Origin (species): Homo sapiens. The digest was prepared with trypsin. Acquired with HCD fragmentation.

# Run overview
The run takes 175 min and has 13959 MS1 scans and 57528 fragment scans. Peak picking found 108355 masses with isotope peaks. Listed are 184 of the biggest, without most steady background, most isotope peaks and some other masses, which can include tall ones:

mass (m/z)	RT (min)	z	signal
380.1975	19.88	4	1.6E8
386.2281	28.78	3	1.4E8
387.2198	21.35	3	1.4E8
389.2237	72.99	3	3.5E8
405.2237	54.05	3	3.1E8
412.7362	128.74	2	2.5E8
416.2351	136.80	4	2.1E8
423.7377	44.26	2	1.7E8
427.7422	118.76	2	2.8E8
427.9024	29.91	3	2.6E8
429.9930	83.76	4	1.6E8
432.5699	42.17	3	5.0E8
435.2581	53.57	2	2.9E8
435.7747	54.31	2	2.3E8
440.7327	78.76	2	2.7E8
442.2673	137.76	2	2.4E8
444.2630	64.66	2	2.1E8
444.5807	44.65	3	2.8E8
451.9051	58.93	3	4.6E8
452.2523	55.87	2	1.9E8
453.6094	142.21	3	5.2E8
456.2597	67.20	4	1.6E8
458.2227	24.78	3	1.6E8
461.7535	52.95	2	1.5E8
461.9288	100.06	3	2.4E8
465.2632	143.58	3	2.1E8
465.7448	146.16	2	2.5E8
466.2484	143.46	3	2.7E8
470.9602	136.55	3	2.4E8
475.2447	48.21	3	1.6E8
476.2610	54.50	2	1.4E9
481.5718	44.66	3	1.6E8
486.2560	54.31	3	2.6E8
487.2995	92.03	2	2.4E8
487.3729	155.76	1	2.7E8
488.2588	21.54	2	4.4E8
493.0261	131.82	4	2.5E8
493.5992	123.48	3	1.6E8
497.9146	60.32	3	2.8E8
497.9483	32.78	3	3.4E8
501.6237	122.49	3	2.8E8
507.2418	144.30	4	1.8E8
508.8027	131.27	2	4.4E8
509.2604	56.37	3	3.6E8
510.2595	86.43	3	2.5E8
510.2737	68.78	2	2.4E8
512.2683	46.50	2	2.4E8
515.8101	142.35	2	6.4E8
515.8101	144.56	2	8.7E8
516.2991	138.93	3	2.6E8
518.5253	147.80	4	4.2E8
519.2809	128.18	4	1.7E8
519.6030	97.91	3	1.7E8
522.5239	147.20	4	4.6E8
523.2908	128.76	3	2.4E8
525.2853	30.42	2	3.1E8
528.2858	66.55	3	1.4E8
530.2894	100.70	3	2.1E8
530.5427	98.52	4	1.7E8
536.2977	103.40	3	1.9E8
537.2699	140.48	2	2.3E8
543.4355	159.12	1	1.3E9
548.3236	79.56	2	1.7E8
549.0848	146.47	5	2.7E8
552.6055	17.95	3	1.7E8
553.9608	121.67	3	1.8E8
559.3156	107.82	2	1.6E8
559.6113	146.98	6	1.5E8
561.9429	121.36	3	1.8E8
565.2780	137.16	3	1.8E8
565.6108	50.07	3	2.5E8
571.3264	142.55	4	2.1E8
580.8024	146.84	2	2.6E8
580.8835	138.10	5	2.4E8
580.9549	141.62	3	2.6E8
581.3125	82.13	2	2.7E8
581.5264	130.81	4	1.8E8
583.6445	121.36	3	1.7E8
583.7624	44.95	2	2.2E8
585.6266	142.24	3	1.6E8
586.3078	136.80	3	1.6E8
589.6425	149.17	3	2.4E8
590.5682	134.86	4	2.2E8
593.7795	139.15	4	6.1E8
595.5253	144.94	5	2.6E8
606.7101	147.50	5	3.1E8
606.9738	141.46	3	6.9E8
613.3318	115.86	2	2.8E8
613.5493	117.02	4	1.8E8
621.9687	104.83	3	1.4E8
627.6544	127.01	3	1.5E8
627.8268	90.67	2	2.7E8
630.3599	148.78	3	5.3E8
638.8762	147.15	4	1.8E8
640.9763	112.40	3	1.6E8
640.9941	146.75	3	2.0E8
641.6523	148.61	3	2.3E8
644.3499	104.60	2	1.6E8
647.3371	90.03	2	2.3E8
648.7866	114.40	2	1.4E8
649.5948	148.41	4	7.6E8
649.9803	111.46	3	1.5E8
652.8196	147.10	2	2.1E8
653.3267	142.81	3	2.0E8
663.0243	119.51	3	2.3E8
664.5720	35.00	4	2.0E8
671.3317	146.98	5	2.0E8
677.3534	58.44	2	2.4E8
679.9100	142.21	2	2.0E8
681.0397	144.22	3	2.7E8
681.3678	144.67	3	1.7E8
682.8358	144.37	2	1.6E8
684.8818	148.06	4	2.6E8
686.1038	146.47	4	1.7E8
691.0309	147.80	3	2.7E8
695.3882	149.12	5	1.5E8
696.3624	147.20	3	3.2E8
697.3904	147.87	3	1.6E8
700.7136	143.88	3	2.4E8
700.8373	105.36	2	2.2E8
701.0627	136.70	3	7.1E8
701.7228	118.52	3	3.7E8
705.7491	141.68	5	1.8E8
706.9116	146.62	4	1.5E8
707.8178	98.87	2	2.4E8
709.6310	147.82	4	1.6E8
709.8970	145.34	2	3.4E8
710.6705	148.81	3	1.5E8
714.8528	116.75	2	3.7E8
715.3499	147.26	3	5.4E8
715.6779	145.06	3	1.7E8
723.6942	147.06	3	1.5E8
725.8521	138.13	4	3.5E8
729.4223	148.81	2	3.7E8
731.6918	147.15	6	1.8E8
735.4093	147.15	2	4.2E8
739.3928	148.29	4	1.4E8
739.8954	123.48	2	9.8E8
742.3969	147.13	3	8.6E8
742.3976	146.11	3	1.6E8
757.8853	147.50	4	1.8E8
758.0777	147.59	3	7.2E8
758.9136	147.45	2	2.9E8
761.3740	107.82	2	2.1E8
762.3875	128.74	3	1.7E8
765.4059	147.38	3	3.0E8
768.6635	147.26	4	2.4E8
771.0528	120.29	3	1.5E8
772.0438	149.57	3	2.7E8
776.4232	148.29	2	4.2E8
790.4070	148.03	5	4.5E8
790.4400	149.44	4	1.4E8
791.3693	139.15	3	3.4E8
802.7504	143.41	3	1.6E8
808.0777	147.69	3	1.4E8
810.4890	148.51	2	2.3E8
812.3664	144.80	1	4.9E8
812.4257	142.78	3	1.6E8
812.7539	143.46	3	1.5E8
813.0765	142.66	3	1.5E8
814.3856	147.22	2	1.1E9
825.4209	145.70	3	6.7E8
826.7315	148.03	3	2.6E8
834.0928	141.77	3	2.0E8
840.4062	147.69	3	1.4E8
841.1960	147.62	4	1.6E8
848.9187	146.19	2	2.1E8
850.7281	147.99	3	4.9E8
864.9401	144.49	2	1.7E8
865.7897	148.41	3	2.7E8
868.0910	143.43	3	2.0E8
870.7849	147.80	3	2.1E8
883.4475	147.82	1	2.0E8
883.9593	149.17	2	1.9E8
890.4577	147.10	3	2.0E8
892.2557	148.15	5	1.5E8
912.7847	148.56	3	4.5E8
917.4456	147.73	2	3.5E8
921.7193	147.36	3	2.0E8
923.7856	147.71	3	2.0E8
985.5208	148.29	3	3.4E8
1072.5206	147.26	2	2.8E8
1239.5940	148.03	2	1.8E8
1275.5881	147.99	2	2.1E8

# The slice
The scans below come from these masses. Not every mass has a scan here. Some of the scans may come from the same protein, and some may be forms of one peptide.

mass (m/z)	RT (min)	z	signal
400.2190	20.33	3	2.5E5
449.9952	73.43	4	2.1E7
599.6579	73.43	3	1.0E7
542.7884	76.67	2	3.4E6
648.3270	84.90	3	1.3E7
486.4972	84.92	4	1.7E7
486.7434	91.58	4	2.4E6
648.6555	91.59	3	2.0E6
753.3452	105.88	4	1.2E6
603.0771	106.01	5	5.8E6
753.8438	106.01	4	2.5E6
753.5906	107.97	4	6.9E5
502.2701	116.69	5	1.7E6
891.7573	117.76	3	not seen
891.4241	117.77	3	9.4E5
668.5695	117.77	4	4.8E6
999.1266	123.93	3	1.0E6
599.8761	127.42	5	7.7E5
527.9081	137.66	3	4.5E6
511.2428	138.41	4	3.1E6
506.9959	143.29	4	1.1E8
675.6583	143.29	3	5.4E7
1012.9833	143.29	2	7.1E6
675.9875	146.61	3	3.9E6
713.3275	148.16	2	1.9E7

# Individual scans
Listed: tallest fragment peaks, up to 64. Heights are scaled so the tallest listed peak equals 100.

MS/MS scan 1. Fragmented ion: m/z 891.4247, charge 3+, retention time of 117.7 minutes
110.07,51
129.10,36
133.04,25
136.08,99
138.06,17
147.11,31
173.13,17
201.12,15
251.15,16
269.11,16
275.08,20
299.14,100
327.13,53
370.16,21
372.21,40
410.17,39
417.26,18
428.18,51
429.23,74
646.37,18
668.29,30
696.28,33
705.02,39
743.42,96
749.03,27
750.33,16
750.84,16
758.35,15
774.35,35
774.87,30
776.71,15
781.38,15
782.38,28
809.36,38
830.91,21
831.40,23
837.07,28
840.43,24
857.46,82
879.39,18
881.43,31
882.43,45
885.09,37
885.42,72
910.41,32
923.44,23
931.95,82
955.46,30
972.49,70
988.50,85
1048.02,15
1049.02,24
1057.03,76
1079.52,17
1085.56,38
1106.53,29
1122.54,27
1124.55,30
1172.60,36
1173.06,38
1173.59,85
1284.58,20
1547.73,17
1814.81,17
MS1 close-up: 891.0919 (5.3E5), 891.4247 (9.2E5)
Peak labels: 147.11: y1 +K, 417.26: y3 +RN, 646.37: y5 +TQ, 743.42: y6 +P, 372.21: y6++, 857.46: y7 +N, 429.23: y7++, 972.49: y8 +D, 1085.56: y9 +L, 1172.60: y10 +S, 1547.73: y13 +C(+57.02)NT, 830.91: y14++ +L, 881.43: y15++ +T, 931.95: y16++ +T, 988.50: y17++ +L, 1057.03: y18++ +H, 1122.54: y19++ +M, 1173.06: y20++ +T, 782.38: y20+++, 327.13: b2 +YY, 428.18: b3 +T, 696.28: b5 +MH, 809.36: b6 +L, 910.41: b7 +T, 1124.55: b9 +TL, 1284.58: b10 +C(+57.02), 750.33: b12++ +NT, 1814.81: b15 +SLD, 129.10: y1-H2O, 840.43: y7-NH3, 955.46: y8-NH3, 923.44: y16-NH3++, 1048.02: y18-H2O++, 410.17: b3-H2O, 1106.53: b9-H2O, 299.14: a2, 668.29: a5, 885.09: prec-H2O+++, 885.42: prec-NH3+++, 173.13: int. SL-CO, 201.12: int. SL, 251.15: int. HL, 269.11: int. MH, 275.08: int. C(+57.02)N, 370.16: int. TMH, 110.07: immonium H, 133.04: immonium C(cam), 136.08: immonium Y, 750.84: b12++ M+1
Rank 1: YYTMHLTTLC(+57.02)NTSLDNPTQRNK selected as M+1 - 0.99
From: ATP synthase mitochondrial F1 complex assembly factor 2 (ATPAF2, Q8N5M1)

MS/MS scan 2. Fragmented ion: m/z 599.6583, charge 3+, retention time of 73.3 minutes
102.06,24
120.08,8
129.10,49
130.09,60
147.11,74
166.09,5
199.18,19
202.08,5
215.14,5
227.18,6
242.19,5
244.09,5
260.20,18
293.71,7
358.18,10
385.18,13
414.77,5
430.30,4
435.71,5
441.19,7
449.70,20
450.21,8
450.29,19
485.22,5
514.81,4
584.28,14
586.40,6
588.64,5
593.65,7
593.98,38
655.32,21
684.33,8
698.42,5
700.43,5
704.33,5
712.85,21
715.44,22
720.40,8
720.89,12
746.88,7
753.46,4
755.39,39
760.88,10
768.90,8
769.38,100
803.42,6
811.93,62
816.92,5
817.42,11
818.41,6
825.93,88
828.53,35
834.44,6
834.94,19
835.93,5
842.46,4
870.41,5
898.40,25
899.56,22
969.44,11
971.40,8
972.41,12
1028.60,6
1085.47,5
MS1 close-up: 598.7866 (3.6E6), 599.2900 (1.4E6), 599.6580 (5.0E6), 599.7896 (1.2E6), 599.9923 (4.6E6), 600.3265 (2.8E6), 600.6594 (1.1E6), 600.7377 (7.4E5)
Peak labels: 147.11: y1 +K, 260.20: y2 +L, 430.30: y4 +GL, 586.40: y5 +R, 293.71: y5++, 715.44: y6 +E, 828.53: y7 +L, 414.77: y7++, 899.56: y8 +A, 450.29: y8++, 1028.60: y9 +E, 514.81: y9++, 720.40: y13++, 202.08: b2 +NS, 358.18: b3 +R, 584.28: b5 +PE, 655.32: b6 +A, 385.18: b7++ +N, 898.40: b8 +E, 449.70: b8++, 969.44: b9 +A, 485.22: b9++, 684.33: b12++ +LER, 712.85: b13++ +G, 769.38: b14++ +L, 825.93: b15++ +L, 129.10: y1-H2O, 130.09: y1-NH3, 242.19: y2-H2O, 698.42: y6-NH3, 441.19: b8-NH3++, 704.33: b13-NH3++, 760.88: b14-NH3++, 816.92: b15-H2O++, 817.42: b15-NH3++, 870.41: a8, 593.65: prec-H2O+++, 593.98: prec-NH3+++, 199.18: int. LL-CO, 227.18: int. LL, 244.09: int. NE, 102.06: immonium E
Rank 1: NSRPEANEALERGLLK - 0.99
From: Chloride intracellular channel protein 4 (CLIC4, Q9Y696)

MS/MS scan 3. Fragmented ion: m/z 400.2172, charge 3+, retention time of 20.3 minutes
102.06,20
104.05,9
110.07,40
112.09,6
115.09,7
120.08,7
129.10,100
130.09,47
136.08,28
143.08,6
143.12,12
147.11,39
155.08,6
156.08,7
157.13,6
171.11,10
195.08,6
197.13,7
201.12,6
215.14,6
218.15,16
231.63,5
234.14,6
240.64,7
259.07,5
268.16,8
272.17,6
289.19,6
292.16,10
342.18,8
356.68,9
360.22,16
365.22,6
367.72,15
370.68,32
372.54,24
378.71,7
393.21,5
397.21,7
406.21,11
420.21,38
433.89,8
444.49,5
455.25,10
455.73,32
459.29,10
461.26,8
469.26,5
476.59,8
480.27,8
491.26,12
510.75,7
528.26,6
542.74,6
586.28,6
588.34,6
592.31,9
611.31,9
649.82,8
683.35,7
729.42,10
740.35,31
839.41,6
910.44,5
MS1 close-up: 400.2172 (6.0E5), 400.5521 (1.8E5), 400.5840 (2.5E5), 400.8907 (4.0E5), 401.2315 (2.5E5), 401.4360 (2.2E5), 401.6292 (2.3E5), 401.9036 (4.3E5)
Peak labels: 147.11: y1 +K, 218.15: y2 +A, 289.19: y3 +A, 360.22: y4 +A, 459.29: y5 +V, 588.34: y6 +E, 480.27: b4, 240.64: b4++, 611.31: b5 +M, 740.35: b6 +E, 370.68: b6++, 839.41: b7 +V, 420.21: b7++, 455.73: b8++ +A, 129.10: y1-H2O, 130.09: y1-NH3, 201.12: y2-NH3, 231.63: b4-H2O++, 115.09: int. AA-CO, 143.08: int. AA, 143.12: int. VA-CO, 171.11: int. VA, 102.06: immonium E, 104.05: immonium M, 110.07: immonium H, 112.09: immonium R-NH3
Rank 1: HRVSMEVAAAK - 0.99
From: 1-acyl-sn-glycerol-3-phosphate acyltransferase gamma (AGPAT3, Q9NRZ7)

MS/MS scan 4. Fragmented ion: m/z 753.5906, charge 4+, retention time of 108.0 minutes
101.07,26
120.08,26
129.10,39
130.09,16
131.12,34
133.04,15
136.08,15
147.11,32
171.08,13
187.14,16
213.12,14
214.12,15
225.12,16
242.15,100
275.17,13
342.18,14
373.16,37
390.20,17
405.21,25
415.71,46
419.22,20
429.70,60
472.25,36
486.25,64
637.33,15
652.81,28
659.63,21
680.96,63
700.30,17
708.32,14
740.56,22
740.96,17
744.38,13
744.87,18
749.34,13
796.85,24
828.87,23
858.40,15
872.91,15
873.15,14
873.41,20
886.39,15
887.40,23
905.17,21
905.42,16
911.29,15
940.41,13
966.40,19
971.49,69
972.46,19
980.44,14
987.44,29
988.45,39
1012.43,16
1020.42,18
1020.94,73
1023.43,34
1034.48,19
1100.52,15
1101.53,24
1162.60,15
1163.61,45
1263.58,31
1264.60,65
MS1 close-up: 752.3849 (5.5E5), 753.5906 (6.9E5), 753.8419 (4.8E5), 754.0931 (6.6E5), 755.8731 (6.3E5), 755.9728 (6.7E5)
Peak labels: 147.11: y1 +K, 419.22: y5, 652.81: y13++, 796.85: y15++ +C(+57.02)Q, 1020.94: y19++, 680.96: y19+++, 373.16: b6++, 858.40: b7 +I, 429.70: b7++, 971.49: b8 +I, 486.25: b8++, 129.10: y1-H2O, 130.09: y1-NH3, 708.32: y14-NH3++, 1012.43: y19-NH3++, 749.34: prec-NH3++++, 101.07: immonium Q, 120.08: immonium F, 133.04: immonium C(cam)
Rank 1: GSC(+57.02)FHRIIP(+15.99)GFMC(+57.02)QGGDFTRHN(+0.98)GTGGK - 0.70; alternatively GSC(+57.02)FHRIIPGFM(+15.99)C(+57.02)QGGDFTRHN(+0.98)GTGGK - 0.20; alternatively something else - 0.10
The site of the modification is ambiguous.
From: Peptidyl-prolyl cis-trans isomerase A (PPIA, P62937)

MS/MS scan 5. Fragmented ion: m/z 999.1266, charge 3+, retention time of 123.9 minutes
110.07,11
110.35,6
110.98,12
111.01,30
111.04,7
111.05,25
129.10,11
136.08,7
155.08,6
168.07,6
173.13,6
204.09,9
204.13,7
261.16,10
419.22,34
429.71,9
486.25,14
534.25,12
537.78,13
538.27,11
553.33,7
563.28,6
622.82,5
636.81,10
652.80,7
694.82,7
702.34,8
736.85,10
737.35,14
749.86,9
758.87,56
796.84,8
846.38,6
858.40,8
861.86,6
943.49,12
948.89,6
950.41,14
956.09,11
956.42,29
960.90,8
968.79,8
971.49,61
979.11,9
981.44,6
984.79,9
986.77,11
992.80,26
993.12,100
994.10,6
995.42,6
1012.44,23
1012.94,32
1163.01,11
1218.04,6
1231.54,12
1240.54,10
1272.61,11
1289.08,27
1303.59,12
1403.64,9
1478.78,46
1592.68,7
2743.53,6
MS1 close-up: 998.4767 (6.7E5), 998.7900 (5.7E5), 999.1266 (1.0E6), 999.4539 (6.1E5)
Peak labels: 204.13: y2 +GK, 261.16: y3 +G, 419.22: y5 +GT, 534.25: y6 +N(+0.98), 538.27: y10++, 652.80: y13++ +GGD, 1592.68: y15 +C(+57.02)Q, 796.84: y15++, 1012.94: y19++, 858.40: b7, 429.71: b7++, 971.49: b8 +I, 486.25: b8++, 563.28: b10++ +PG, 1272.61: b11 +F, 636.81: b11++, 702.34: b12++ +M, 846.38: b14++ +C(+57.02)Q, 960.90: b17++ +GGD, 1163.01: b20++ +FTR, 1231.54: b21++ +H, 1289.08: b22++ +N(+0.98), 129.10: y1-H2O, 943.49: a8, 993.12: prec-H2O+++, 155.08: int. PG, 110.07: immonium H
Rank 1: GSC(+57.02)FHRIIPGFMC(+57.02)QGGDFTRHN(+0.98)GTGGK - 0.85; alternatively GSC(+57.02)FHRIIPGFMC(+57.02)QGGDFTRHNGTGGK selected as M+1 - 0.05
Deamidation and a 13C precursor both add about 1 Da.
From: Peptidyl-prolyl cis-trans isomerase A (PPIA, P62937)

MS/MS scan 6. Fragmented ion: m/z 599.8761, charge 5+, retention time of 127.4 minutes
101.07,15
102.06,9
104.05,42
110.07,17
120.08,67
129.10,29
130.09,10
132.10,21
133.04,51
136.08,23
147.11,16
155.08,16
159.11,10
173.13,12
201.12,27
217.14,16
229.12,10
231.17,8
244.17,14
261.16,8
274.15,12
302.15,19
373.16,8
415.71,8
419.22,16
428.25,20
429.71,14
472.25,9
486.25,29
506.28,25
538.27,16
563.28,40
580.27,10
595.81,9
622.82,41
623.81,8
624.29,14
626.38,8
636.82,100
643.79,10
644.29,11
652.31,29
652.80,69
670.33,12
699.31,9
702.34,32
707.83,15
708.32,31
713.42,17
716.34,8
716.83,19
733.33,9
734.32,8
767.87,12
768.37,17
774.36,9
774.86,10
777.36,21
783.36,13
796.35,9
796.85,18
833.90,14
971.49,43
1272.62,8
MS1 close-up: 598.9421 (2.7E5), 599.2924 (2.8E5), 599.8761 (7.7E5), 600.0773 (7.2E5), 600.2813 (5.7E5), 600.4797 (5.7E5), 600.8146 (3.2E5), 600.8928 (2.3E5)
The same neutral mass as scan 5, in a different charge state, but 3 min later. The peaks in common include that scan's b10++, b11++, b12++, y3, y5, y10++, y13++ and y15++.
Peak labels: 147.11: y1 +K, 261.16: y3 +GG, 419.22: y5 +GT, 538.27: y10++, 624.29: y12++ +GD, 652.80: y13++ +G, 716.83: y14++ +Q, 796.85: y15++ +C(+57.02), 373.16: b6++, 429.71: b7++ +I, 971.49: b8 +I, 486.25: b8++, 563.28: b10++ +PG, 636.82: b11++ +F, 702.34: b12++ +M, 129.10: y1-H2O, 130.09: y1-NH3, 643.79: y13-H2O++, 644.29: y13-NH3++, 707.83: y14-H2O++, 708.32: y14-NH3++, 155.08: int. PG, 302.15: int. PGF, 101.07: immonium Q, 104.05: immonium M, 110.07: immonium H, 120.08: immonium F, 133.04: immonium C(cam)
Rank 1: GSC(+57.02)FHRIIPGFMC(+57.02)QGGDFTRHN(+0.98)GTGGK - 0.65; alternatively GSC(+57.02)FHRIIPGFMC(+57.02)QGGDFTR(+0.98)HNGTGGK - 0.25
The site of the modification is ambiguous.
From: Peptidyl-prolyl cis-trans isomerase A (PPIA, P62937)

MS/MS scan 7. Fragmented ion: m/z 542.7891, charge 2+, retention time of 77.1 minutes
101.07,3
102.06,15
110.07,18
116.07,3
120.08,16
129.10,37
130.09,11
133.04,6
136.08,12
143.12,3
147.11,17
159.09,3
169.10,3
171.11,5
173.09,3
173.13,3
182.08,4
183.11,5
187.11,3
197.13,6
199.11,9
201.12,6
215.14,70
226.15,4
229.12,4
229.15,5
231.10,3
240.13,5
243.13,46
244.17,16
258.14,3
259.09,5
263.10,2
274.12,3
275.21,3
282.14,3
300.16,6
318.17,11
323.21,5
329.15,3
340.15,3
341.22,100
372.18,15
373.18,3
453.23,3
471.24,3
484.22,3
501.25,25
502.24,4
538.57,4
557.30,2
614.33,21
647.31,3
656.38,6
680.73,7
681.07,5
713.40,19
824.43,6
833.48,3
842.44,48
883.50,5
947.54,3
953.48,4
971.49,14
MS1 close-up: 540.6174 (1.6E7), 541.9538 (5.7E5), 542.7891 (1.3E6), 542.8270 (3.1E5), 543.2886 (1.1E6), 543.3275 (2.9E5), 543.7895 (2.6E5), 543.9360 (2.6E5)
Peak labels: 147.11: y1 +K, 244.17: y2 +P, 341.22: y3 +P, 501.25: y4 +C(+57.02), 614.33: y5 +L, 713.40: y6 +V, 842.44: y7 +E, 971.49: y8 +E, 243.13: b2 +LE, 372.18: b3 +E, 471.24: b4 +V, 129.10: y1-H2O, 130.09: y1-NH3, 226.15: y2-H2O, 323.21: y3-H2O, 484.22: y4-NH3, 824.43: y7-H2O, 953.48: y8-H2O, 453.23: b4-H2O, 215.14: a2, 201.12: int. EV-CO, 229.12: int. EV, 231.10: int. EE-CO, 259.09: int. EE, 274.12: int. LC(+57.02), 102.06: immonium E, 133.04: immonium C(cam)
Rank 1: LEEVLC(+57.02)PPK - 0.99
From: Chloride intracellular channel protein 4 (CLIC4, Q9Y696)

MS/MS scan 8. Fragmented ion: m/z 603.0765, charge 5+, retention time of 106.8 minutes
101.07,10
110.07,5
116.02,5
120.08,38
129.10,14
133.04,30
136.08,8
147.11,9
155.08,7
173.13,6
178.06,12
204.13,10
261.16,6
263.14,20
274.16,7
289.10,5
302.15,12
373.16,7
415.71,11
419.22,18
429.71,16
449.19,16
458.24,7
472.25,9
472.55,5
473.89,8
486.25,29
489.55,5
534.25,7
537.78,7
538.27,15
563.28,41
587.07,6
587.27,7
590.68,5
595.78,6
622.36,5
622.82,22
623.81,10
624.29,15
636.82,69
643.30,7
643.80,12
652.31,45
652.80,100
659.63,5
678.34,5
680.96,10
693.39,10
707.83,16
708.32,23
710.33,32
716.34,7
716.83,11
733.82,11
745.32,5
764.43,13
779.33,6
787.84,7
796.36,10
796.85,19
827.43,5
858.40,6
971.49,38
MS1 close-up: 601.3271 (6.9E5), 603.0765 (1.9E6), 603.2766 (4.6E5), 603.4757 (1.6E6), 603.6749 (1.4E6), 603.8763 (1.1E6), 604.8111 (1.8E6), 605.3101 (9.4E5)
Compared with scan 5, this peptide measures about 15.99 Da heavier. The peaks in common include scan 5's b11++, y2, y3, y5, y6, y10++, y13++ and y15++. Moved by the same mass, divided by the ion's charge: that scan's b12++ to 710.33.
Peak labels: 147.11: y1 +K, 204.13: y2 +G, 261.16: y3 +G, 419.22: y5 +GT, 534.25: y6 +N(+0.98), 538.27: y10++, 595.78: y11++ +D, 624.29: y12++ +G, 652.80: y13++ +G, 716.83: y14++ +Q, 796.85: y15++ +C(+57.02), 680.96: y19+++, 745.32: b6, 373.16: b6++, 858.40: b7 +I, 429.71: b7++, 971.49: b8 +I, 486.25: b8++, 563.28: b10++ +PG, 636.82: b11++ +F, 710.33: b12++ +M(+15.99), 473.89: b12+++, 129.10: y1-H2O, 587.27: y11-NH3++, 643.80: y13-H2O++, 707.83: y14-H2O++, 708.32: y14-NH3++, 787.84: y15-H2O++, 155.08: int. PG, 289.10: int. C(+57.02)Q, 302.15: int. PGF, 449.19: int. PGFM(+15.99), 101.07: immonium Q, 110.07: immonium H, 120.08: immonium F, 133.04: immonium C(cam)
Rank 1: GSC(+57.02)FHRIIPGFM(+15.99)C(+57.02)QGGDFTRHN(+0.98)GTGGK - 0.90
From: Peptidyl-prolyl cis-trans isomerase A (PPIA, P62937)

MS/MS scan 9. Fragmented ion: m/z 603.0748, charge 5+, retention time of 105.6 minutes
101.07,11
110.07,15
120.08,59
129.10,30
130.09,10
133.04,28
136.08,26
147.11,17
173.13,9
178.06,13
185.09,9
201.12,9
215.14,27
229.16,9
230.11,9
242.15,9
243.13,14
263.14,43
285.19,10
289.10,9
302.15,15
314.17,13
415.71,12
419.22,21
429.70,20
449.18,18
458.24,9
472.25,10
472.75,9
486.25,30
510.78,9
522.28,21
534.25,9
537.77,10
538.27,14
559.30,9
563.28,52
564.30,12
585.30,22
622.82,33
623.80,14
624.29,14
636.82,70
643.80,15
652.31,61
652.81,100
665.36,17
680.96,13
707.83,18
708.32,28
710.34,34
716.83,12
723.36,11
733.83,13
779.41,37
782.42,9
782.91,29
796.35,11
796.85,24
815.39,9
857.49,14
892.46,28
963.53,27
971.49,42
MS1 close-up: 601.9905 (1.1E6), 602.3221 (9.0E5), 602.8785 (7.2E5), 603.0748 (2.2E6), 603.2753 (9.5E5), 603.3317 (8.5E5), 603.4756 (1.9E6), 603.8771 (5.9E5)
Same precursor as scan 8. The peaks in common include that scan's y5, y6, y10++, y12++, y13++, y14++, y15++ and y19+++.
Peak labels: 147.11: y1 +K, 419.22: y5, 534.25: y6 +N(+0.98), 538.27: y10++, 624.29: y12++ +GD, 652.81: y13++ +G, 716.83: y14++ +Q, 796.85: y15++ +C(+57.02), 680.96: y19+++, 429.70: b7++, 971.49: b8 +I, 486.25: b8++, 563.28: b10++ +PG, 636.82: b11++ +F, 710.34: b12++ +M(+15.99), 129.10: y1-H2O, 130.09: y1-NH3, 643.80: y13-H2O++, 707.83: y14-H2O++, 708.32: y14-NH3++, 289.10: int. C(+57.02)Q, 302.15: int. PGF, 449.18: int. PGFM(+15.99), 101.07: immonium Q, 110.07: immonium H, 120.08: immonium F, 133.04: immonium C(cam)
Rank 1: GSC(+57.02)FHRIIPGFM(+15.99)C(+57.02)QGGDFTRHN(+0.98)GTGGK - 0.70; alternatively GSC(+57.02)FHRIIP(+15.99)GFMC(+57.02)QGGDFTRHN(+0.98)GTGGK - 0.15; alternatively something else - 0.15
The site of the modification is ambiguous.
From: Peptidyl-prolyl cis-trans isomerase A (PPIA, P62937)

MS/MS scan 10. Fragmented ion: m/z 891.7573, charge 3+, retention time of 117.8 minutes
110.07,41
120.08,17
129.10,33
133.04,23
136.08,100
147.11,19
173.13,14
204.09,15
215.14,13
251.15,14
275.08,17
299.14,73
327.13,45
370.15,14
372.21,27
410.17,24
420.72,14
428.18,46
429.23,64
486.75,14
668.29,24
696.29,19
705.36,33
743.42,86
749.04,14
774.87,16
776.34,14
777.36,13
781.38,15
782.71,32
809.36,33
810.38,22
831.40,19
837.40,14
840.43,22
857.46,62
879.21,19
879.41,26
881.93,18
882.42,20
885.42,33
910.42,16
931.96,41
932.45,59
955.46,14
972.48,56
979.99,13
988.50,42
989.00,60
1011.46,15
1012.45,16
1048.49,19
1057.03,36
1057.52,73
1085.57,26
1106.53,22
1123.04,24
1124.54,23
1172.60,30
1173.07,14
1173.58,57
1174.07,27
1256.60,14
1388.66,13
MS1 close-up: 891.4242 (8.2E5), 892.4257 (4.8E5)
Peak labels: 147.11: y1 +K, 743.42: y6, 372.21: y6++, 857.46: y7 +N, 429.23: y7++, 972.48: y8 +D, 486.75: y8++, 1085.57: y9 +L, 1172.60: y10 +S, 931.96: y16++, 988.50: y17++ +L, 1057.03: y18++ +H, 1173.07: y20++ +TM, 327.13: b2 +YY, 428.18: b3 +T, 696.29: b5 +MH, 809.36: b6 +L, 910.42: b7 +T, 1011.46: b8 +T, 1124.54: b9 +L, 129.10: y1-H2O, 840.43: y7-NH3, 420.72: y7-NH3++, 955.46: y8-NH3, 979.99: y17-NH3++, 410.17: b3-H2O, 1106.53: b9-H2O, 299.14: a2, 668.29: a5, 781.38: a6, 882.42: a7, 885.42: prec-NH3+++, 215.14: int. LT, 251.15: int. HL, 275.08: int. C(+57.02)N, 370.15: int. TMH, 110.07: immonium H, 133.04: immonium C(cam), 136.08: immonium Y, 932.45: y16++ M+1, 989.00: y17++ M+1, 1057.52: y18++ M+1
Rank 1: YYTMHLTTLC(+57.02)NTSLDNPTQRNK selected as M+2 - 0.65; alternatively YYTMHLTTLC(+57.02)N(+0.98)TSLDNPTQRNK selected as M+1 - 0.35
Deamidation and a 13C precursor both add about 1 Da.
From: ATP synthase mitochondrial F1 complex assembly factor 2 (ATPAF2, Q8N5M1)

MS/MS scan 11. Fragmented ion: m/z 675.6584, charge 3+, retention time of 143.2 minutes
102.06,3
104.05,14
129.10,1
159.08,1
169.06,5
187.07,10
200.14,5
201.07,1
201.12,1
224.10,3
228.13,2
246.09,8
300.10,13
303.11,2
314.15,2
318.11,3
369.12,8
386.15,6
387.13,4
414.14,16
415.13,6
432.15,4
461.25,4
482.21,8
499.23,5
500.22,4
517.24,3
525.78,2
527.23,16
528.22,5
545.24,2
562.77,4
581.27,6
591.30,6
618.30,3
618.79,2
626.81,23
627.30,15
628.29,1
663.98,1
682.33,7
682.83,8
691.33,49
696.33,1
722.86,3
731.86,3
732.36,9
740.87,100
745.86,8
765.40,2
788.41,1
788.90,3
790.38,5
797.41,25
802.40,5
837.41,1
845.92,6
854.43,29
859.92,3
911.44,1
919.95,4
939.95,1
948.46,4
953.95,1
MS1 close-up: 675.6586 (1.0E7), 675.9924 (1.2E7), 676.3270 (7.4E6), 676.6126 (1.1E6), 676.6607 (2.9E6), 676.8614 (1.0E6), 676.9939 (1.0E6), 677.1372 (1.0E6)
Peak labels: 765.40: y7, 461.25: y8++ +R, 525.78: y9++ +E, 591.30: y10++ +M, 626.81: y11++ +A, 691.33: y12++ +E, 740.87: y13++ +V, 797.41: y14++ +I, 854.43: y15++ +N, 919.95: y16++ +M, 948.46: y17++ +G, 187.07: b2 +EG, 318.11: b3 +M, 432.15: b4 +N, 545.24: b5 +I, 129.10: y1-H2O, 618.30: y11-NH3++, 682.33: y12-H2O++, 682.83: y12-NH3++, 731.86: y13-H2O++, 732.36: y13-NH3++, 788.41: y14-H2O++, 788.90: y14-NH3++, 845.92: y15-NH3++, 911.44: y16-NH3++, 169.06: b2-H2O, 300.10: b3-H2O, 414.14: b4-H2O, 415.13: b4-NH3, 527.23: b5-H2O, 102.06: a1, 159.08: a2, 517.24: a5, 200.14: int. NI-CO, 228.13: int. NI, 246.09: int. MN, 303.11: int. GMN, 104.05: immonium M
Rank 1: EGMNIVEAMERFGSRNGK - 0.99
From: Peptidyl-prolyl cis-trans isomerase A (PPIA, P62937)

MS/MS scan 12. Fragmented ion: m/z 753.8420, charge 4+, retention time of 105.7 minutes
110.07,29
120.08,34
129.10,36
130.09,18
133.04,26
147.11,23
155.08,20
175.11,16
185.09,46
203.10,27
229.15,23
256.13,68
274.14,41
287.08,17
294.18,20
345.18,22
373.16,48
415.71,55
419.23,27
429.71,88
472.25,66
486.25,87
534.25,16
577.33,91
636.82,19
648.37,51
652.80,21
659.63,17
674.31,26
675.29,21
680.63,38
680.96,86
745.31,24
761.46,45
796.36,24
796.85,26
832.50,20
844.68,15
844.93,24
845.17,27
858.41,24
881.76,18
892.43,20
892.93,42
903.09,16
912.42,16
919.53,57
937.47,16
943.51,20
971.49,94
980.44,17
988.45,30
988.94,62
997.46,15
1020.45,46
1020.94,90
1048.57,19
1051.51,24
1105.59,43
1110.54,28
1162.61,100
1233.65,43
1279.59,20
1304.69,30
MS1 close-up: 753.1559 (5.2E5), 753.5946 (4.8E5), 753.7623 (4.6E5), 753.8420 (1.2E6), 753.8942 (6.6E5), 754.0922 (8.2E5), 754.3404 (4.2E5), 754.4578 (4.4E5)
Peak labels: 147.11: y1 +K, 419.23: y5, 534.25: y6 +N(+0.98), 652.80: y13++, 796.85: y15++ +C(+57.02)Q, 1020.94: y19++, 680.96: y19+++, 903.09: y24+++, 745.31: b6, 373.16: b6++, 858.41: b7 +I, 429.71: b7++, 971.49: b8 +I, 486.25: b8++, 636.82: b11++ +PGF, 129.10: y1-H2O, 130.09: y1-NH3, 345.18: y4-NH3, 988.94: y19-CH4SO++, 287.08: b3-H2O, 1051.51: b9-NH3, 110.07: immonium H, 120.08: immonium F, 133.04: immonium C(cam)
Rank 1: GSC(+57.02)FHRIIPGFM(+15.99)C(+57.02)QGGDFTRHN(+0.98)GTGGK selected as M+1 - 0.90
From: Peptidyl-prolyl cis-trans isomerase A (PPIA, P62937)

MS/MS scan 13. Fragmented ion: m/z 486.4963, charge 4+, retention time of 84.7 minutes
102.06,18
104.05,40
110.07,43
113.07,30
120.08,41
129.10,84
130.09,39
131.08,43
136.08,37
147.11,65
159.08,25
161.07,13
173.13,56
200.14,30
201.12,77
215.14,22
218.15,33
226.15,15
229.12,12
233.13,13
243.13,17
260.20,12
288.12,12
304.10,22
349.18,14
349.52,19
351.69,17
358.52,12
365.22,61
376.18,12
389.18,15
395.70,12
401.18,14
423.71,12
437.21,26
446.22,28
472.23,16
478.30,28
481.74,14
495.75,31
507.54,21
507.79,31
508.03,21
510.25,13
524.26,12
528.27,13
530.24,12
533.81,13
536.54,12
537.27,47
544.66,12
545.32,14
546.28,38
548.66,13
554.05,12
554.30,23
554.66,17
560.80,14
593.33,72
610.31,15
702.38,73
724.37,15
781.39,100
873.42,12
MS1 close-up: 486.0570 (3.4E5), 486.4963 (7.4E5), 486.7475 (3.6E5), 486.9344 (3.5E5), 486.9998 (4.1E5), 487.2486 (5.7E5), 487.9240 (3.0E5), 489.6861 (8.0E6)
Peak labels: 147.11: y1 +K, 218.15: y2 +A, 365.22: y3 +F, 478.30: y4 +I, 593.33: y5 +D, 724.37: y6 +M, 781.39: y7 +G, 201.12: b2 +LS, 495.75: b9++, 546.28: b10++ +T, 610.31: b12++ +AG, 129.10: y1-H2O, 130.09: y1-NH3, 200.14: y2-H2O, 545.32: b5-H2O, 537.27: b10-H2O++, 173.13: a2, 226.15: int. PK, 229.12: int. DI, 304.10: int. GMD, 376.18: int. DIF, 102.06: immonium E, 104.05: immonium M, 110.07: immonium H, 120.08: immonium F
Rank 1: LSPKHPESNTAGMDIFAK - 0.99
From: Chloride intracellular channel protein 4 (CLIC4, Q9Y696)

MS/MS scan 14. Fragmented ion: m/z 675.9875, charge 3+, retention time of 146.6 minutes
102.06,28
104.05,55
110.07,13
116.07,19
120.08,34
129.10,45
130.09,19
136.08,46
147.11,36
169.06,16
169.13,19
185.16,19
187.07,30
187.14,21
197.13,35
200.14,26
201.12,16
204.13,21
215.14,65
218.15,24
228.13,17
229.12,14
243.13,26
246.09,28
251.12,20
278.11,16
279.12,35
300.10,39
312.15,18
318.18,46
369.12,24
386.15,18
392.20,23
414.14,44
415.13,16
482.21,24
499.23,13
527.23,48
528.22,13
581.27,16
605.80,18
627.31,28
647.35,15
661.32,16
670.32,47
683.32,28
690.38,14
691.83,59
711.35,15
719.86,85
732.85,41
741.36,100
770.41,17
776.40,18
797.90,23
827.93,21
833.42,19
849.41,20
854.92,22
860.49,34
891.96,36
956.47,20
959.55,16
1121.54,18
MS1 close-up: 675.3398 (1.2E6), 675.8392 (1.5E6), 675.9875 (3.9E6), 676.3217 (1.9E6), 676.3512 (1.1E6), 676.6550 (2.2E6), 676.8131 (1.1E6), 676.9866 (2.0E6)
Compared with scan 11, the neutral mass is about 0.99 Da heavier. Recurring here: scan 11's b2. Moved by the same mass, divided by the ion's charge: that scan's y11++ to 627.31, y12++ to 691.83, y13++ to 741.36, y14++ to 797.90, y15++ to 854.92.
Peak labels: 147.11: y1 +K, 204.13: y2 +G, 627.31: y11++, 691.83: y12++ +E, 741.36: y13++ +V, 797.90: y14++ +I, 854.92: y15++ +N, 187.07: b2 +EG, 129.10: y1-H2O, 130.09: y1-NH3, 683.32: y12-NH3++, 169.06: b2-H2O, 300.10: b3-H2O, 414.14: b4-H2O, 415.13: b4-NH3, 527.23: b5-H2O, 102.06: a1, 200.14: int. NI-CO, 201.12: int. VE-CO, 228.13: int. NI, 229.12: int. VE, 246.09: int. MN, 104.05: immonium M, 120.08: immonium F
Rank 1: EGMNIVEAMERFGSRN(+0.98)GK - 0.75; alternatively EGMNIVEAMERFGSR(+0.98)NGK - 0.15
The site of the modification is ambiguous.
From: Peptidyl-prolyl cis-trans isomerase A (PPIA, P62937)

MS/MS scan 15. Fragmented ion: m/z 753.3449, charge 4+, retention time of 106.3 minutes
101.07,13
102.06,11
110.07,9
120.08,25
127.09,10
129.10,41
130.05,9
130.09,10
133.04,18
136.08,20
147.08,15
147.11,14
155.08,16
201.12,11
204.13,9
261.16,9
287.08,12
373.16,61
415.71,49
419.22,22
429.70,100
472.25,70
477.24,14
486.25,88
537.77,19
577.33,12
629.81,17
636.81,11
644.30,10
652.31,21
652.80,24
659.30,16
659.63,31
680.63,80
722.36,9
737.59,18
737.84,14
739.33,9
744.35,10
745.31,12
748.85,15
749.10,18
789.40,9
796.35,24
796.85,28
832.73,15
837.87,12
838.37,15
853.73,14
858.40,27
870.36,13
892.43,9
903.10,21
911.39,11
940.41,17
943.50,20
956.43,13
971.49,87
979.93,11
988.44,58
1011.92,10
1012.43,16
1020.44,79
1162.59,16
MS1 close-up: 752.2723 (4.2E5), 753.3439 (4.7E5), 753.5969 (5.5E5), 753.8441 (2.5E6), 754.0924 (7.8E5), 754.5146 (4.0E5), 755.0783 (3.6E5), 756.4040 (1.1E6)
Compared with scan 8, the neutral mass is about 1.00 Da lighter. The peaks in common include scan 8's b7++, b8, b8++, b11++, y1, y2, y3 and y5. Shifted by that mass, divided by the ion's charge: scan 8's y10++ to 537.77, y13++ to 652.31, y15++ to 796.35, y19+++ to 680.63.
Peak labels: 147.11: y1 +K, 204.13: y2 +G, 261.16: y3 +G, 419.22: y5 +GT, 537.77: y10++, 652.31: y13++ +GGD, 796.35: y15++ +C(+57.02)Q, 1020.44: y19++, 680.63: y19+++, 853.73: y23+++, 745.31: b6, 373.16: b6++, 858.40: b7 +I, 429.70: b7++, 971.49: b8 +I, 486.25: b8++, 636.81: b11++ +PGF, 911.39: b16++, 129.10: y1-H2O, 130.09: y1-NH3, 988.44: y19-CH4SO++, 1011.92: y19-NH3++, 287.08: b3-H2O, 477.24: b8-H2O++, 748.85: prec-H2O++++, 749.10: prec-NH3++++, 127.09: int. PG-CO, 155.08: int. PG, 101.07: immonium Q, 110.07: immonium H, 120.08: immonium F, 133.04: immonium C(cam), 796.85: y15++ M+1, 1012.43: y19-NH3++ M+1
Rank 1: GSC(+57.02)FHRIIPGFM(+15.99)C(+57.02)QGGDFTRHNGTGGK - 0.98
From: Peptidyl-prolyl cis-trans isomerase A (PPIA, P62937)

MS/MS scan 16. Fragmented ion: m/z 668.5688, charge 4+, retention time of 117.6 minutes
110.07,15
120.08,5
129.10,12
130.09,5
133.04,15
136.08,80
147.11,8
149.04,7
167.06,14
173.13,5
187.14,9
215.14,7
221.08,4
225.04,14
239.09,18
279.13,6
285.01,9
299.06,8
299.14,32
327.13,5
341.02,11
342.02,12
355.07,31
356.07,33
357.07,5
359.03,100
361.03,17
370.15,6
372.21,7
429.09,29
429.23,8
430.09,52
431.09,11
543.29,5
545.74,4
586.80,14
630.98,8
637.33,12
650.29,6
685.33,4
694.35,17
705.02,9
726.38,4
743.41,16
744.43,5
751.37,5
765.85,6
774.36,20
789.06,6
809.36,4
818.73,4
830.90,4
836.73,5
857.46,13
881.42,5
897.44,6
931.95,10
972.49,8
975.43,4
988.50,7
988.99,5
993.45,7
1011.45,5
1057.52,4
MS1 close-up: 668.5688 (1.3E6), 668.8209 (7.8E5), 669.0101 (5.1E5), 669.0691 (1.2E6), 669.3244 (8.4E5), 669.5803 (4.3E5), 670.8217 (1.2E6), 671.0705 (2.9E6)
Peak labels: 147.11: y1 +K, 743.41: y6, 372.21: y6++, 857.46: y7 +N, 429.23: y7++, 972.49: y8 +D, 543.29: y9++ +L, 586.80: y10++ +S, 637.33: y11++ +T, 694.35: y12++ +N, 774.36: y13++ +C(+57.02), 830.90: y14++ +L, 881.42: y15++ +T, 931.95: y16++ +T, 988.50: y17++ +L, 705.02: y18+++ +H, 836.73: y21+++ +YTM, 327.13: b2 +YY, 809.36: b6, 1011.45: b8 +TT, 129.10: y1-H2O, 130.09: y1-NH3, 726.38: y6-NH3, 765.85: y13-NH3++, 993.45: b8-H2O, 299.14: a2, 187.14: int. LT-CO, 215.14: int. LT, 370.15: int. TMH, 110.07: immonium H, 133.04: immonium C(cam), 136.08: immonium Y
Rank 1: YYTMHLTTLC(+57.02)NTSLDNPTQRNK - 0.99
From: ATP synthase mitochondrial F1 complex assembly factor 2 (ATPAF2, Q8N5M1)

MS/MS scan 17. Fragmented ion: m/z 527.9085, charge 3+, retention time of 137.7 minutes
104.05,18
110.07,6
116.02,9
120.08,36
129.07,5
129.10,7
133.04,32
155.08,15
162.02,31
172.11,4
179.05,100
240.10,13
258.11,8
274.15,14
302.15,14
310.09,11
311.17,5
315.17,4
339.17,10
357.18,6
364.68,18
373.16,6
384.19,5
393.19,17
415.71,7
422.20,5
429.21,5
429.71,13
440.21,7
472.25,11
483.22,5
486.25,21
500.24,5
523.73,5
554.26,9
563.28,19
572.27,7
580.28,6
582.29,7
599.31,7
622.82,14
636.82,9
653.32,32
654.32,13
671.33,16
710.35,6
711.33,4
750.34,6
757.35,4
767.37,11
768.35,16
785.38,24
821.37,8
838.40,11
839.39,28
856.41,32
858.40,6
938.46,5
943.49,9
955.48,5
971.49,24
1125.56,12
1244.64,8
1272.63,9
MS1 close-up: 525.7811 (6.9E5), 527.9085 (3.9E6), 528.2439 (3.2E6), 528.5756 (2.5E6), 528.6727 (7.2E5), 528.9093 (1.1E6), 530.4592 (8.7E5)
Relative to scan 5, this peptide measures about 1413.65 Da lighter. The peaks in common include that scan's b7, b7++, b8, b8++, b10++, b11 and b11++.
Peak labels: 179.05: y1 +C(+57.02), 310.09: y2 +M, 373.16: b6++, 858.40: b7 +I, 429.71: b7++, 971.49: b8 +I, 486.25: b8++, 1125.56: b10 +PG, 563.28: b10++, 1272.63: b11 +F, 636.82: b11++, 943.49: a8, 1244.64: a11, 302.15: int. PGF, 104.05: immonium M, 110.07: immonium H, 120.08: immonium F, 133.04: immonium C(cam)
Rank 1: GSC(+57.02)FHRIIPGFMC(+57.02) - 0.99
From: Peptidyl-prolyl cis-trans isomerase A (PPIA, P62937) (or a close relative)

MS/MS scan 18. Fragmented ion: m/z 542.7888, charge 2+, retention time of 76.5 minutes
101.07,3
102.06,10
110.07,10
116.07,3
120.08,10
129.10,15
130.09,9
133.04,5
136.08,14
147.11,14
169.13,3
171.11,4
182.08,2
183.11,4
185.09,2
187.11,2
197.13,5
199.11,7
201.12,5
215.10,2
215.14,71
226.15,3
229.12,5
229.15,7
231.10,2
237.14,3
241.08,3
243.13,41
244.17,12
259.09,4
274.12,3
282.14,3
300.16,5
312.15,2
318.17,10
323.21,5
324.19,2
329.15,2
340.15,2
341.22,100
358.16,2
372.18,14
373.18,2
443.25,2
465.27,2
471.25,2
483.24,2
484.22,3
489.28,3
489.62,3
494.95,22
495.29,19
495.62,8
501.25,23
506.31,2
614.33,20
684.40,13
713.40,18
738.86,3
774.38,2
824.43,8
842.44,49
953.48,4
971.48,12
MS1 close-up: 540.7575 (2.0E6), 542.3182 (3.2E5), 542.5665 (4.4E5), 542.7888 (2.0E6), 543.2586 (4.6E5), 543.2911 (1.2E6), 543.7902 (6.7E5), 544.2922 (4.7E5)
Same precursor as scan 7. Shared peaks include that scan's y1, y2, y3, y4, y5, y6, y7 and y8.
Peak labels: 147.11: y1 +K, 244.17: y2 +P, 341.22: y3 +P, 501.25: y4 +C(+57.02), 614.33: y5 +L, 713.40: y6 +V, 842.44: y7 +E, 971.48: y8 +E, 243.13: b2 +LE, 372.18: b3 +E, 129.10: y1-H2O, 130.09: y1-NH3, 226.15: y2-H2O, 323.21: y3-H2O, 324.19: y3-NH3, 483.24: y4-H2O, 484.22: y4-NH3, 824.43: y7-H2O, 953.48: y8-H2O, 215.14: a2, 201.12: int. EV-CO, 229.12: int. EV, 231.10: int. EE-CO, 241.08: int. EE-H2O, 259.09: int. EE, 274.12: int. LC(+57.02), 340.15: int. EEV-H2O, 358.16: int. EEV, 102.06: immonium E, 133.04: immonium C(cam)
Rank 1: LEEVLC(+57.02)PPK - 0.99
From: Chloride intracellular channel protein 4 (CLIC4, Q9Y696)

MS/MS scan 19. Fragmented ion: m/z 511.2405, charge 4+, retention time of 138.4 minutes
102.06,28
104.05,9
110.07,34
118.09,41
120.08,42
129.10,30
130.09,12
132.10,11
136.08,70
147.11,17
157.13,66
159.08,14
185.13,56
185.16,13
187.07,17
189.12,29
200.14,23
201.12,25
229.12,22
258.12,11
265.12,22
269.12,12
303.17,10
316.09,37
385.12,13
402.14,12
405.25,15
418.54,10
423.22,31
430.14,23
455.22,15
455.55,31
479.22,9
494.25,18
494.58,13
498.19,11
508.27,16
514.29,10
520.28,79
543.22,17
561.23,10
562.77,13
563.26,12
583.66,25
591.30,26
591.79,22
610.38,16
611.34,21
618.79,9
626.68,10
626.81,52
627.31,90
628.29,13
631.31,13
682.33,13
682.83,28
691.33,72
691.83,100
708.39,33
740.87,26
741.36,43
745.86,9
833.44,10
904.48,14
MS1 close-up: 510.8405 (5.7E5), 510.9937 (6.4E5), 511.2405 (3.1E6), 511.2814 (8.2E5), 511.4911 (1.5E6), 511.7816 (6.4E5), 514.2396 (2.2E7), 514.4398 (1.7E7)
Peak labels: 147.11: y1 +K, 591.79: y10++, 627.31: y11++ +A, 418.54: y11+++, 691.83: y12++ +E, 741.36: y13++ +V, 494.58: y13+++, 187.07: b2 +EG, 561.23: b5 +M(+15.99)NI, 129.10: y1-H2O, 130.09: y1-NH3, 904.48: y8-H2O, 618.79: y11-NH3++, 682.83: y12-H2O++, 316.09: b3-H2O, 430.14: b4-H2O, 543.22: b5-H2O, 102.06: a1, 159.08: a2, 104.05: immonium M, 120.08: immonium F
Rank 1: EGM(+15.99)NIVEAMERFGSRN(+0.98)GK - 0.40; alternatively something else - 0.60
From: Peptidyl-prolyl cis-trans isomerase A (PPIA, P62937), if the peptide is right

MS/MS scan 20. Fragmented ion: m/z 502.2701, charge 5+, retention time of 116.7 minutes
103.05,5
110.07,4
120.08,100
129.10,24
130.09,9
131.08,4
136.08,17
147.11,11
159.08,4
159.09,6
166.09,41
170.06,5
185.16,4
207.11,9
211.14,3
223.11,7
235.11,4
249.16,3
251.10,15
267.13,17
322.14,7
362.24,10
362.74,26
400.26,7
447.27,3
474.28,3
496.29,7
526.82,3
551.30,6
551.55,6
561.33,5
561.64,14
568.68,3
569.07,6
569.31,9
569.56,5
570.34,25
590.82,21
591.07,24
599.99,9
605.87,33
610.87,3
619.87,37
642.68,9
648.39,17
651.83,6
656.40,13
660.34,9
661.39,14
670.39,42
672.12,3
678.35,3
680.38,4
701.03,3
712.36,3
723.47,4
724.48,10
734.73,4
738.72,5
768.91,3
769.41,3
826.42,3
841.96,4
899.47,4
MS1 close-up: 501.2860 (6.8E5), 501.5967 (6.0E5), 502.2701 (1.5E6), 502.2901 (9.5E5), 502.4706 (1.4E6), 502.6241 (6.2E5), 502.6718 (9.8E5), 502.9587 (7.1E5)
Peak labels: 147.11: y1 +K, 841.96: y15++, 561.64: y15+++, 899.47: y16++ +N(+0.98), 599.99: y16+++, 642.68: y17+++ +K, 680.38: y18+++ +I, 734.73: y19+++ +Y, 235.11: b2 +FS, 712.36: b19+++, 129.10: y1-H2O, 130.09: y1-NH3, 207.11: a2, 322.14: int. SAY, 120.08: immonium F, 136.08: immonium Y
Rank 1: FSAYIKN(+0.98)SRPEANEALERGLLK - 0.55; alternatively FSAYIKNSRPEAN(+0.98)EALERGLLK - 0.05; alternatively something else - 0.40
The site of the modification is ambiguous.
From: Chloride intracellular channel protein 4 (CLIC4, Q9Y696), if the peptide is right

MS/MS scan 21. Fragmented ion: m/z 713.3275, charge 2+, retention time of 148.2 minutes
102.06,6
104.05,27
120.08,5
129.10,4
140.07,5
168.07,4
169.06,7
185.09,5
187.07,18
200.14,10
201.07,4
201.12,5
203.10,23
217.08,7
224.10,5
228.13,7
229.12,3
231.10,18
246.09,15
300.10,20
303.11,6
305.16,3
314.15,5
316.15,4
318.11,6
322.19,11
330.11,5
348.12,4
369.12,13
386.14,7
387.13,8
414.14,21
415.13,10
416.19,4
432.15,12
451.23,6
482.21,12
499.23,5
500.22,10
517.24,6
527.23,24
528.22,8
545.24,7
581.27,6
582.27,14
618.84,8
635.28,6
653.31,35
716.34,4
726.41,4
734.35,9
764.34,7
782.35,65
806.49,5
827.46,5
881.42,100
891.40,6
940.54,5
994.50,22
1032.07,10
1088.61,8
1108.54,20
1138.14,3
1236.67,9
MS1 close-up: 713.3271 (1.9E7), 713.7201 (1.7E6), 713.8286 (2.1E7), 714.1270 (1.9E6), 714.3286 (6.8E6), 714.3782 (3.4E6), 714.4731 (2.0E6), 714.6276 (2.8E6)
Compared with scan 11, the neutral mass is about 599.31 Da lighter. The peaks in common include that scan's b2, b3, b4 and b5.
Peak labels: 322.19: y2 +RF, 451.23: y3 +E, 582.27: y4 +M, 653.31: y5 +A, 782.35: y6 +E, 881.42: y7 +V, 994.50: y8 +I, 1108.54: y9 +N, 187.07: b2 +EG, 318.11: b3 +M, 432.15: b4 +N, 545.24: b5 +I, 305.16: y2-NH3, 764.34: y6-H2O, 169.06: b2-H2O, 300.10: b3-H2O, 414.14: b4-H2O, 415.13: b4-NH3, 527.23: b5-H2O, 102.06: a1, 517.24: a5, 200.14: int. NI-CO, 201.12: int. VE-CO, 228.13: int. NI, 229.12: int. VE, 246.09: int. MN, 303.11: int. GMN, 416.19: int. GMNI, 104.05: immonium M, 120.08: immonium F
Rank 1: EGMNIVEAMERF - 0.99
From: Peptidyl-prolyl cis-trans isomerase A (PPIA, P62937)

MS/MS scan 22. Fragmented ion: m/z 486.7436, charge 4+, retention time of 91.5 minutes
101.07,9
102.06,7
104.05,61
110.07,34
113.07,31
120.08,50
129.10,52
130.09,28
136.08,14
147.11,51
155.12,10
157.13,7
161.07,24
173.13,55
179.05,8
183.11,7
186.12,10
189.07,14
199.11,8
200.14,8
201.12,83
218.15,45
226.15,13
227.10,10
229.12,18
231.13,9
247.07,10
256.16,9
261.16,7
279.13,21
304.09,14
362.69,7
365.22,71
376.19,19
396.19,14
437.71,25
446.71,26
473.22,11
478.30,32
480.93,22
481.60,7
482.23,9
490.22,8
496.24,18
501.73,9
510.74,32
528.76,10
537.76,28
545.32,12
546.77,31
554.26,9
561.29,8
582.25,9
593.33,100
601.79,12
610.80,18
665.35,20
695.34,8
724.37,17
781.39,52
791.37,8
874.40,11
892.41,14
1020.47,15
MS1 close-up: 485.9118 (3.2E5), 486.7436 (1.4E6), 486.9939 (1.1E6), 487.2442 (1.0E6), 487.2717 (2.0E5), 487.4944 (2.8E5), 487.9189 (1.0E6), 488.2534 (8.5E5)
Compared with scan 13, this peptide measures about 0.99 Da heavier. Shared peaks include that scan's b2, y1, y2, y3, y4, y5, y6 and y7. Moved by the same mass, divided by the ion's charge: scan 13's b9++ to 496.24, b10++ to 546.77, b12++ to 610.80.
Peak labels: 147.11: y1 +K, 218.15: y2 +A, 365.22: y3 +F, 183.11: y3++, 478.30: y4 +I, 593.33: y5 +D, 724.37: y6 +M, 362.69: y6++, 781.39: y7 +G, 201.12: b2 +LS, 496.24: b9++, 546.77: b10++ +T, 610.80: b12++ +AG, 129.10: y1-H2O, 130.09: y1-NH3, 200.14: y2-H2O, 545.32: b5-H2O, 537.76: b10-H2O++, 601.79: b12-H2O++, 173.13: a2, 161.07: int. GM-CO, 189.07: int. GM, 199.11: int. PE-CO, 226.15: int. PK, 227.10: int. PE, 229.12: int. DI, 247.07: int. MD, 261.16: int. IF, 304.09: int. GMD, 376.19: int. DIF, 102.06: immonium E, 104.05: immonium M, 110.07: immonium H, 120.08: immonium F
Rank 1: LSPKHPESN(+0.98)TAGMDIFAK - 0.90
From: Chloride intracellular channel protein 4 (CLIC4, Q9Y696)

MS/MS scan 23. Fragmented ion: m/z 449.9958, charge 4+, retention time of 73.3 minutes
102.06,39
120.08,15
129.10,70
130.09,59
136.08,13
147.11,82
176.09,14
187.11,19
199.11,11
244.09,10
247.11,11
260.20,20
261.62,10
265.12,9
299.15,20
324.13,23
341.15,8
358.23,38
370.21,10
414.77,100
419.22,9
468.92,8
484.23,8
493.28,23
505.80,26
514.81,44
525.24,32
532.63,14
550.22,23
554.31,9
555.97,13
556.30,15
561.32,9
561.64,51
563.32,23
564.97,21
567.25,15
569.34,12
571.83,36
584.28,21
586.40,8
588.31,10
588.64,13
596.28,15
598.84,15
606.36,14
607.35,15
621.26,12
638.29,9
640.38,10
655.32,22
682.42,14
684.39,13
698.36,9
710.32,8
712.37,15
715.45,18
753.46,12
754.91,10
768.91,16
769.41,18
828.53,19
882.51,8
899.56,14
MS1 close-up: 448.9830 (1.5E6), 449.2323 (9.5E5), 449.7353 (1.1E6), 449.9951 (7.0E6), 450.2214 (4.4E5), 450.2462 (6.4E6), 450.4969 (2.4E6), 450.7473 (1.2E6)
The same neutral mass as scan 2, at another charge and at about the same time. The peaks in common include that scan's y1, y2, y5, y6, y7, y7++, y8 and y9++.
Peak labels: 147.11: y1 +K, 260.20: y2 +L, 586.40: y5 +RGL, 715.45: y6 +E, 358.23: y6++, 828.53: y7 +L, 414.77: y7++, 899.56: y8 +A, 514.81: y9++ +E, 571.83: y10++ +N, 607.35: y11++ +A, 532.63: y14+++ +RPE, 561.64: y15+++ +S, 584.28: b5, 655.32: b6 +A, 129.10: y1-H2O, 130.09: y1-NH3, 505.80: y9-H2O++, 563.32: y10-NH3++, 598.84: y11-NH3++, 341.15: b3-NH3, 567.25: b5-NH3, 638.29: b6-NH3, 244.09: int. NE, 102.06: immonium E
Rank 1: NSRPEANEALERGLLK - 0.99
From: Chloride intracellular channel protein 4 (CLIC4, Q9Y696)

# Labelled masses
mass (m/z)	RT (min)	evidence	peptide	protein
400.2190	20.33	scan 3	HRVSMEVAAAK	AGPAT3
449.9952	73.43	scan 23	NSRPEANEALERGLLK	CLIC4
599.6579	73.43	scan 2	NSRPEANEALERGLLK	CLIC4
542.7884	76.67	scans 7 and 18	LEEVLC(+57.02)PPK	CLIC4
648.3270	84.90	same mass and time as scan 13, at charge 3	LSPKHPESNTAGMDIFAK	CLIC4
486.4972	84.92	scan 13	LSPKHPESNTAGMDIFAK	CLIC4
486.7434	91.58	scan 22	LSPKHPESN(+0.98)TAGMDIFAK	CLIC4
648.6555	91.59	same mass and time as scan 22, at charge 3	LSPKHPESN(+0.98)TAGMDIFAK	CLIC4
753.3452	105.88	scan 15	GSC(+57.02)FHRIIPGFM(+15.99)C(+57.02)QGGDFTRHNGTGGK	PPIA
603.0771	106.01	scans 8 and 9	GSC(+57.02)FHRIIPGFM(+15.99)C(+57.02)QGGDFTRHN(+0.98)GTGGK	PPIA
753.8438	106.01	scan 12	GSC(+57.02)FHRIIPGFM(+15.99)C(+57.02)QGGDFTRHN(+0.98)GTGGK selected as M+1	PPIA
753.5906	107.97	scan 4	GSC(+57.02)FHRIIP(+15.99)GFMC(+57.02)QGGDFTRHN(+0.98)GTGGK (site uncertain)	PPIA
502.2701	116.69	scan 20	FSAYIKN(+0.98)SRPEANEALERGLLK (uncertain)	CLIC4, if the peptide is right
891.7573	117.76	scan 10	YYTMHLTTLC(+57.02)NTSLDNPTQRNK selected as M+2 (uncertain)	ATPAF2
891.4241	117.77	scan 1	YYTMHLTTLC(+57.02)NTSLDNPTQRNK selected as M+1	ATPAF2
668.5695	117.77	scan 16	YYTMHLTTLC(+57.02)NTSLDNPTQRNK	ATPAF2
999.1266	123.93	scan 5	GSC(+57.02)FHRIIPGFMC(+57.02)QGGDFTRHN(+0.98)GTGGK	PPIA
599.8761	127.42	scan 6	GSC(+57.02)FHRIIPGFMC(+57.02)QGGDFTRHN(+0.98)GTGGK (site uncertain)	PPIA
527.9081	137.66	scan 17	GSC(+57.02)FHRIIPGFMC(+57.02)	PPIA (or a close relative)
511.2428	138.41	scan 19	EGM(+15.99)NIVEAMERFGSRN(+0.98)GK (only a guess)	PPIA, if the peptide is right
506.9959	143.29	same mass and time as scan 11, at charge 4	EGMNIVEAMERFGSRNGK	PPIA
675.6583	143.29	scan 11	EGMNIVEAMERFGSRNGK	PPIA
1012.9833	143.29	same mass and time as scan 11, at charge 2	EGMNIVEAMERFGSRNGK	PPIA
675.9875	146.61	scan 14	EGMNIVEAMERFGSRN(+0.98)GK (site uncertain)	PPIA
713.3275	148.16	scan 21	EGMNIVEAMERF	PPIA

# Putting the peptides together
- Scans 2, 7, 13, 18, 22 and 23: 3 peptides of Chloride intracellular channel protein 4 (CLIC4, Q9Y696). These scans cover residues 95-103, 107-124 and 131-146 of its 253 residues. Scan 20 may belong here too.
- Scans 4, 5, 6, 8, 9, 11, 12, 14, 15, 17 and 21: 4 peptides of Peptidyl-prolyl cis-trans isomerase A (PPIA, P62937). These scans cover residues 50-76 and 134-151 of its 165 residues. 1 of the peptides could also come from a close relative. Scan 19 may belong here too.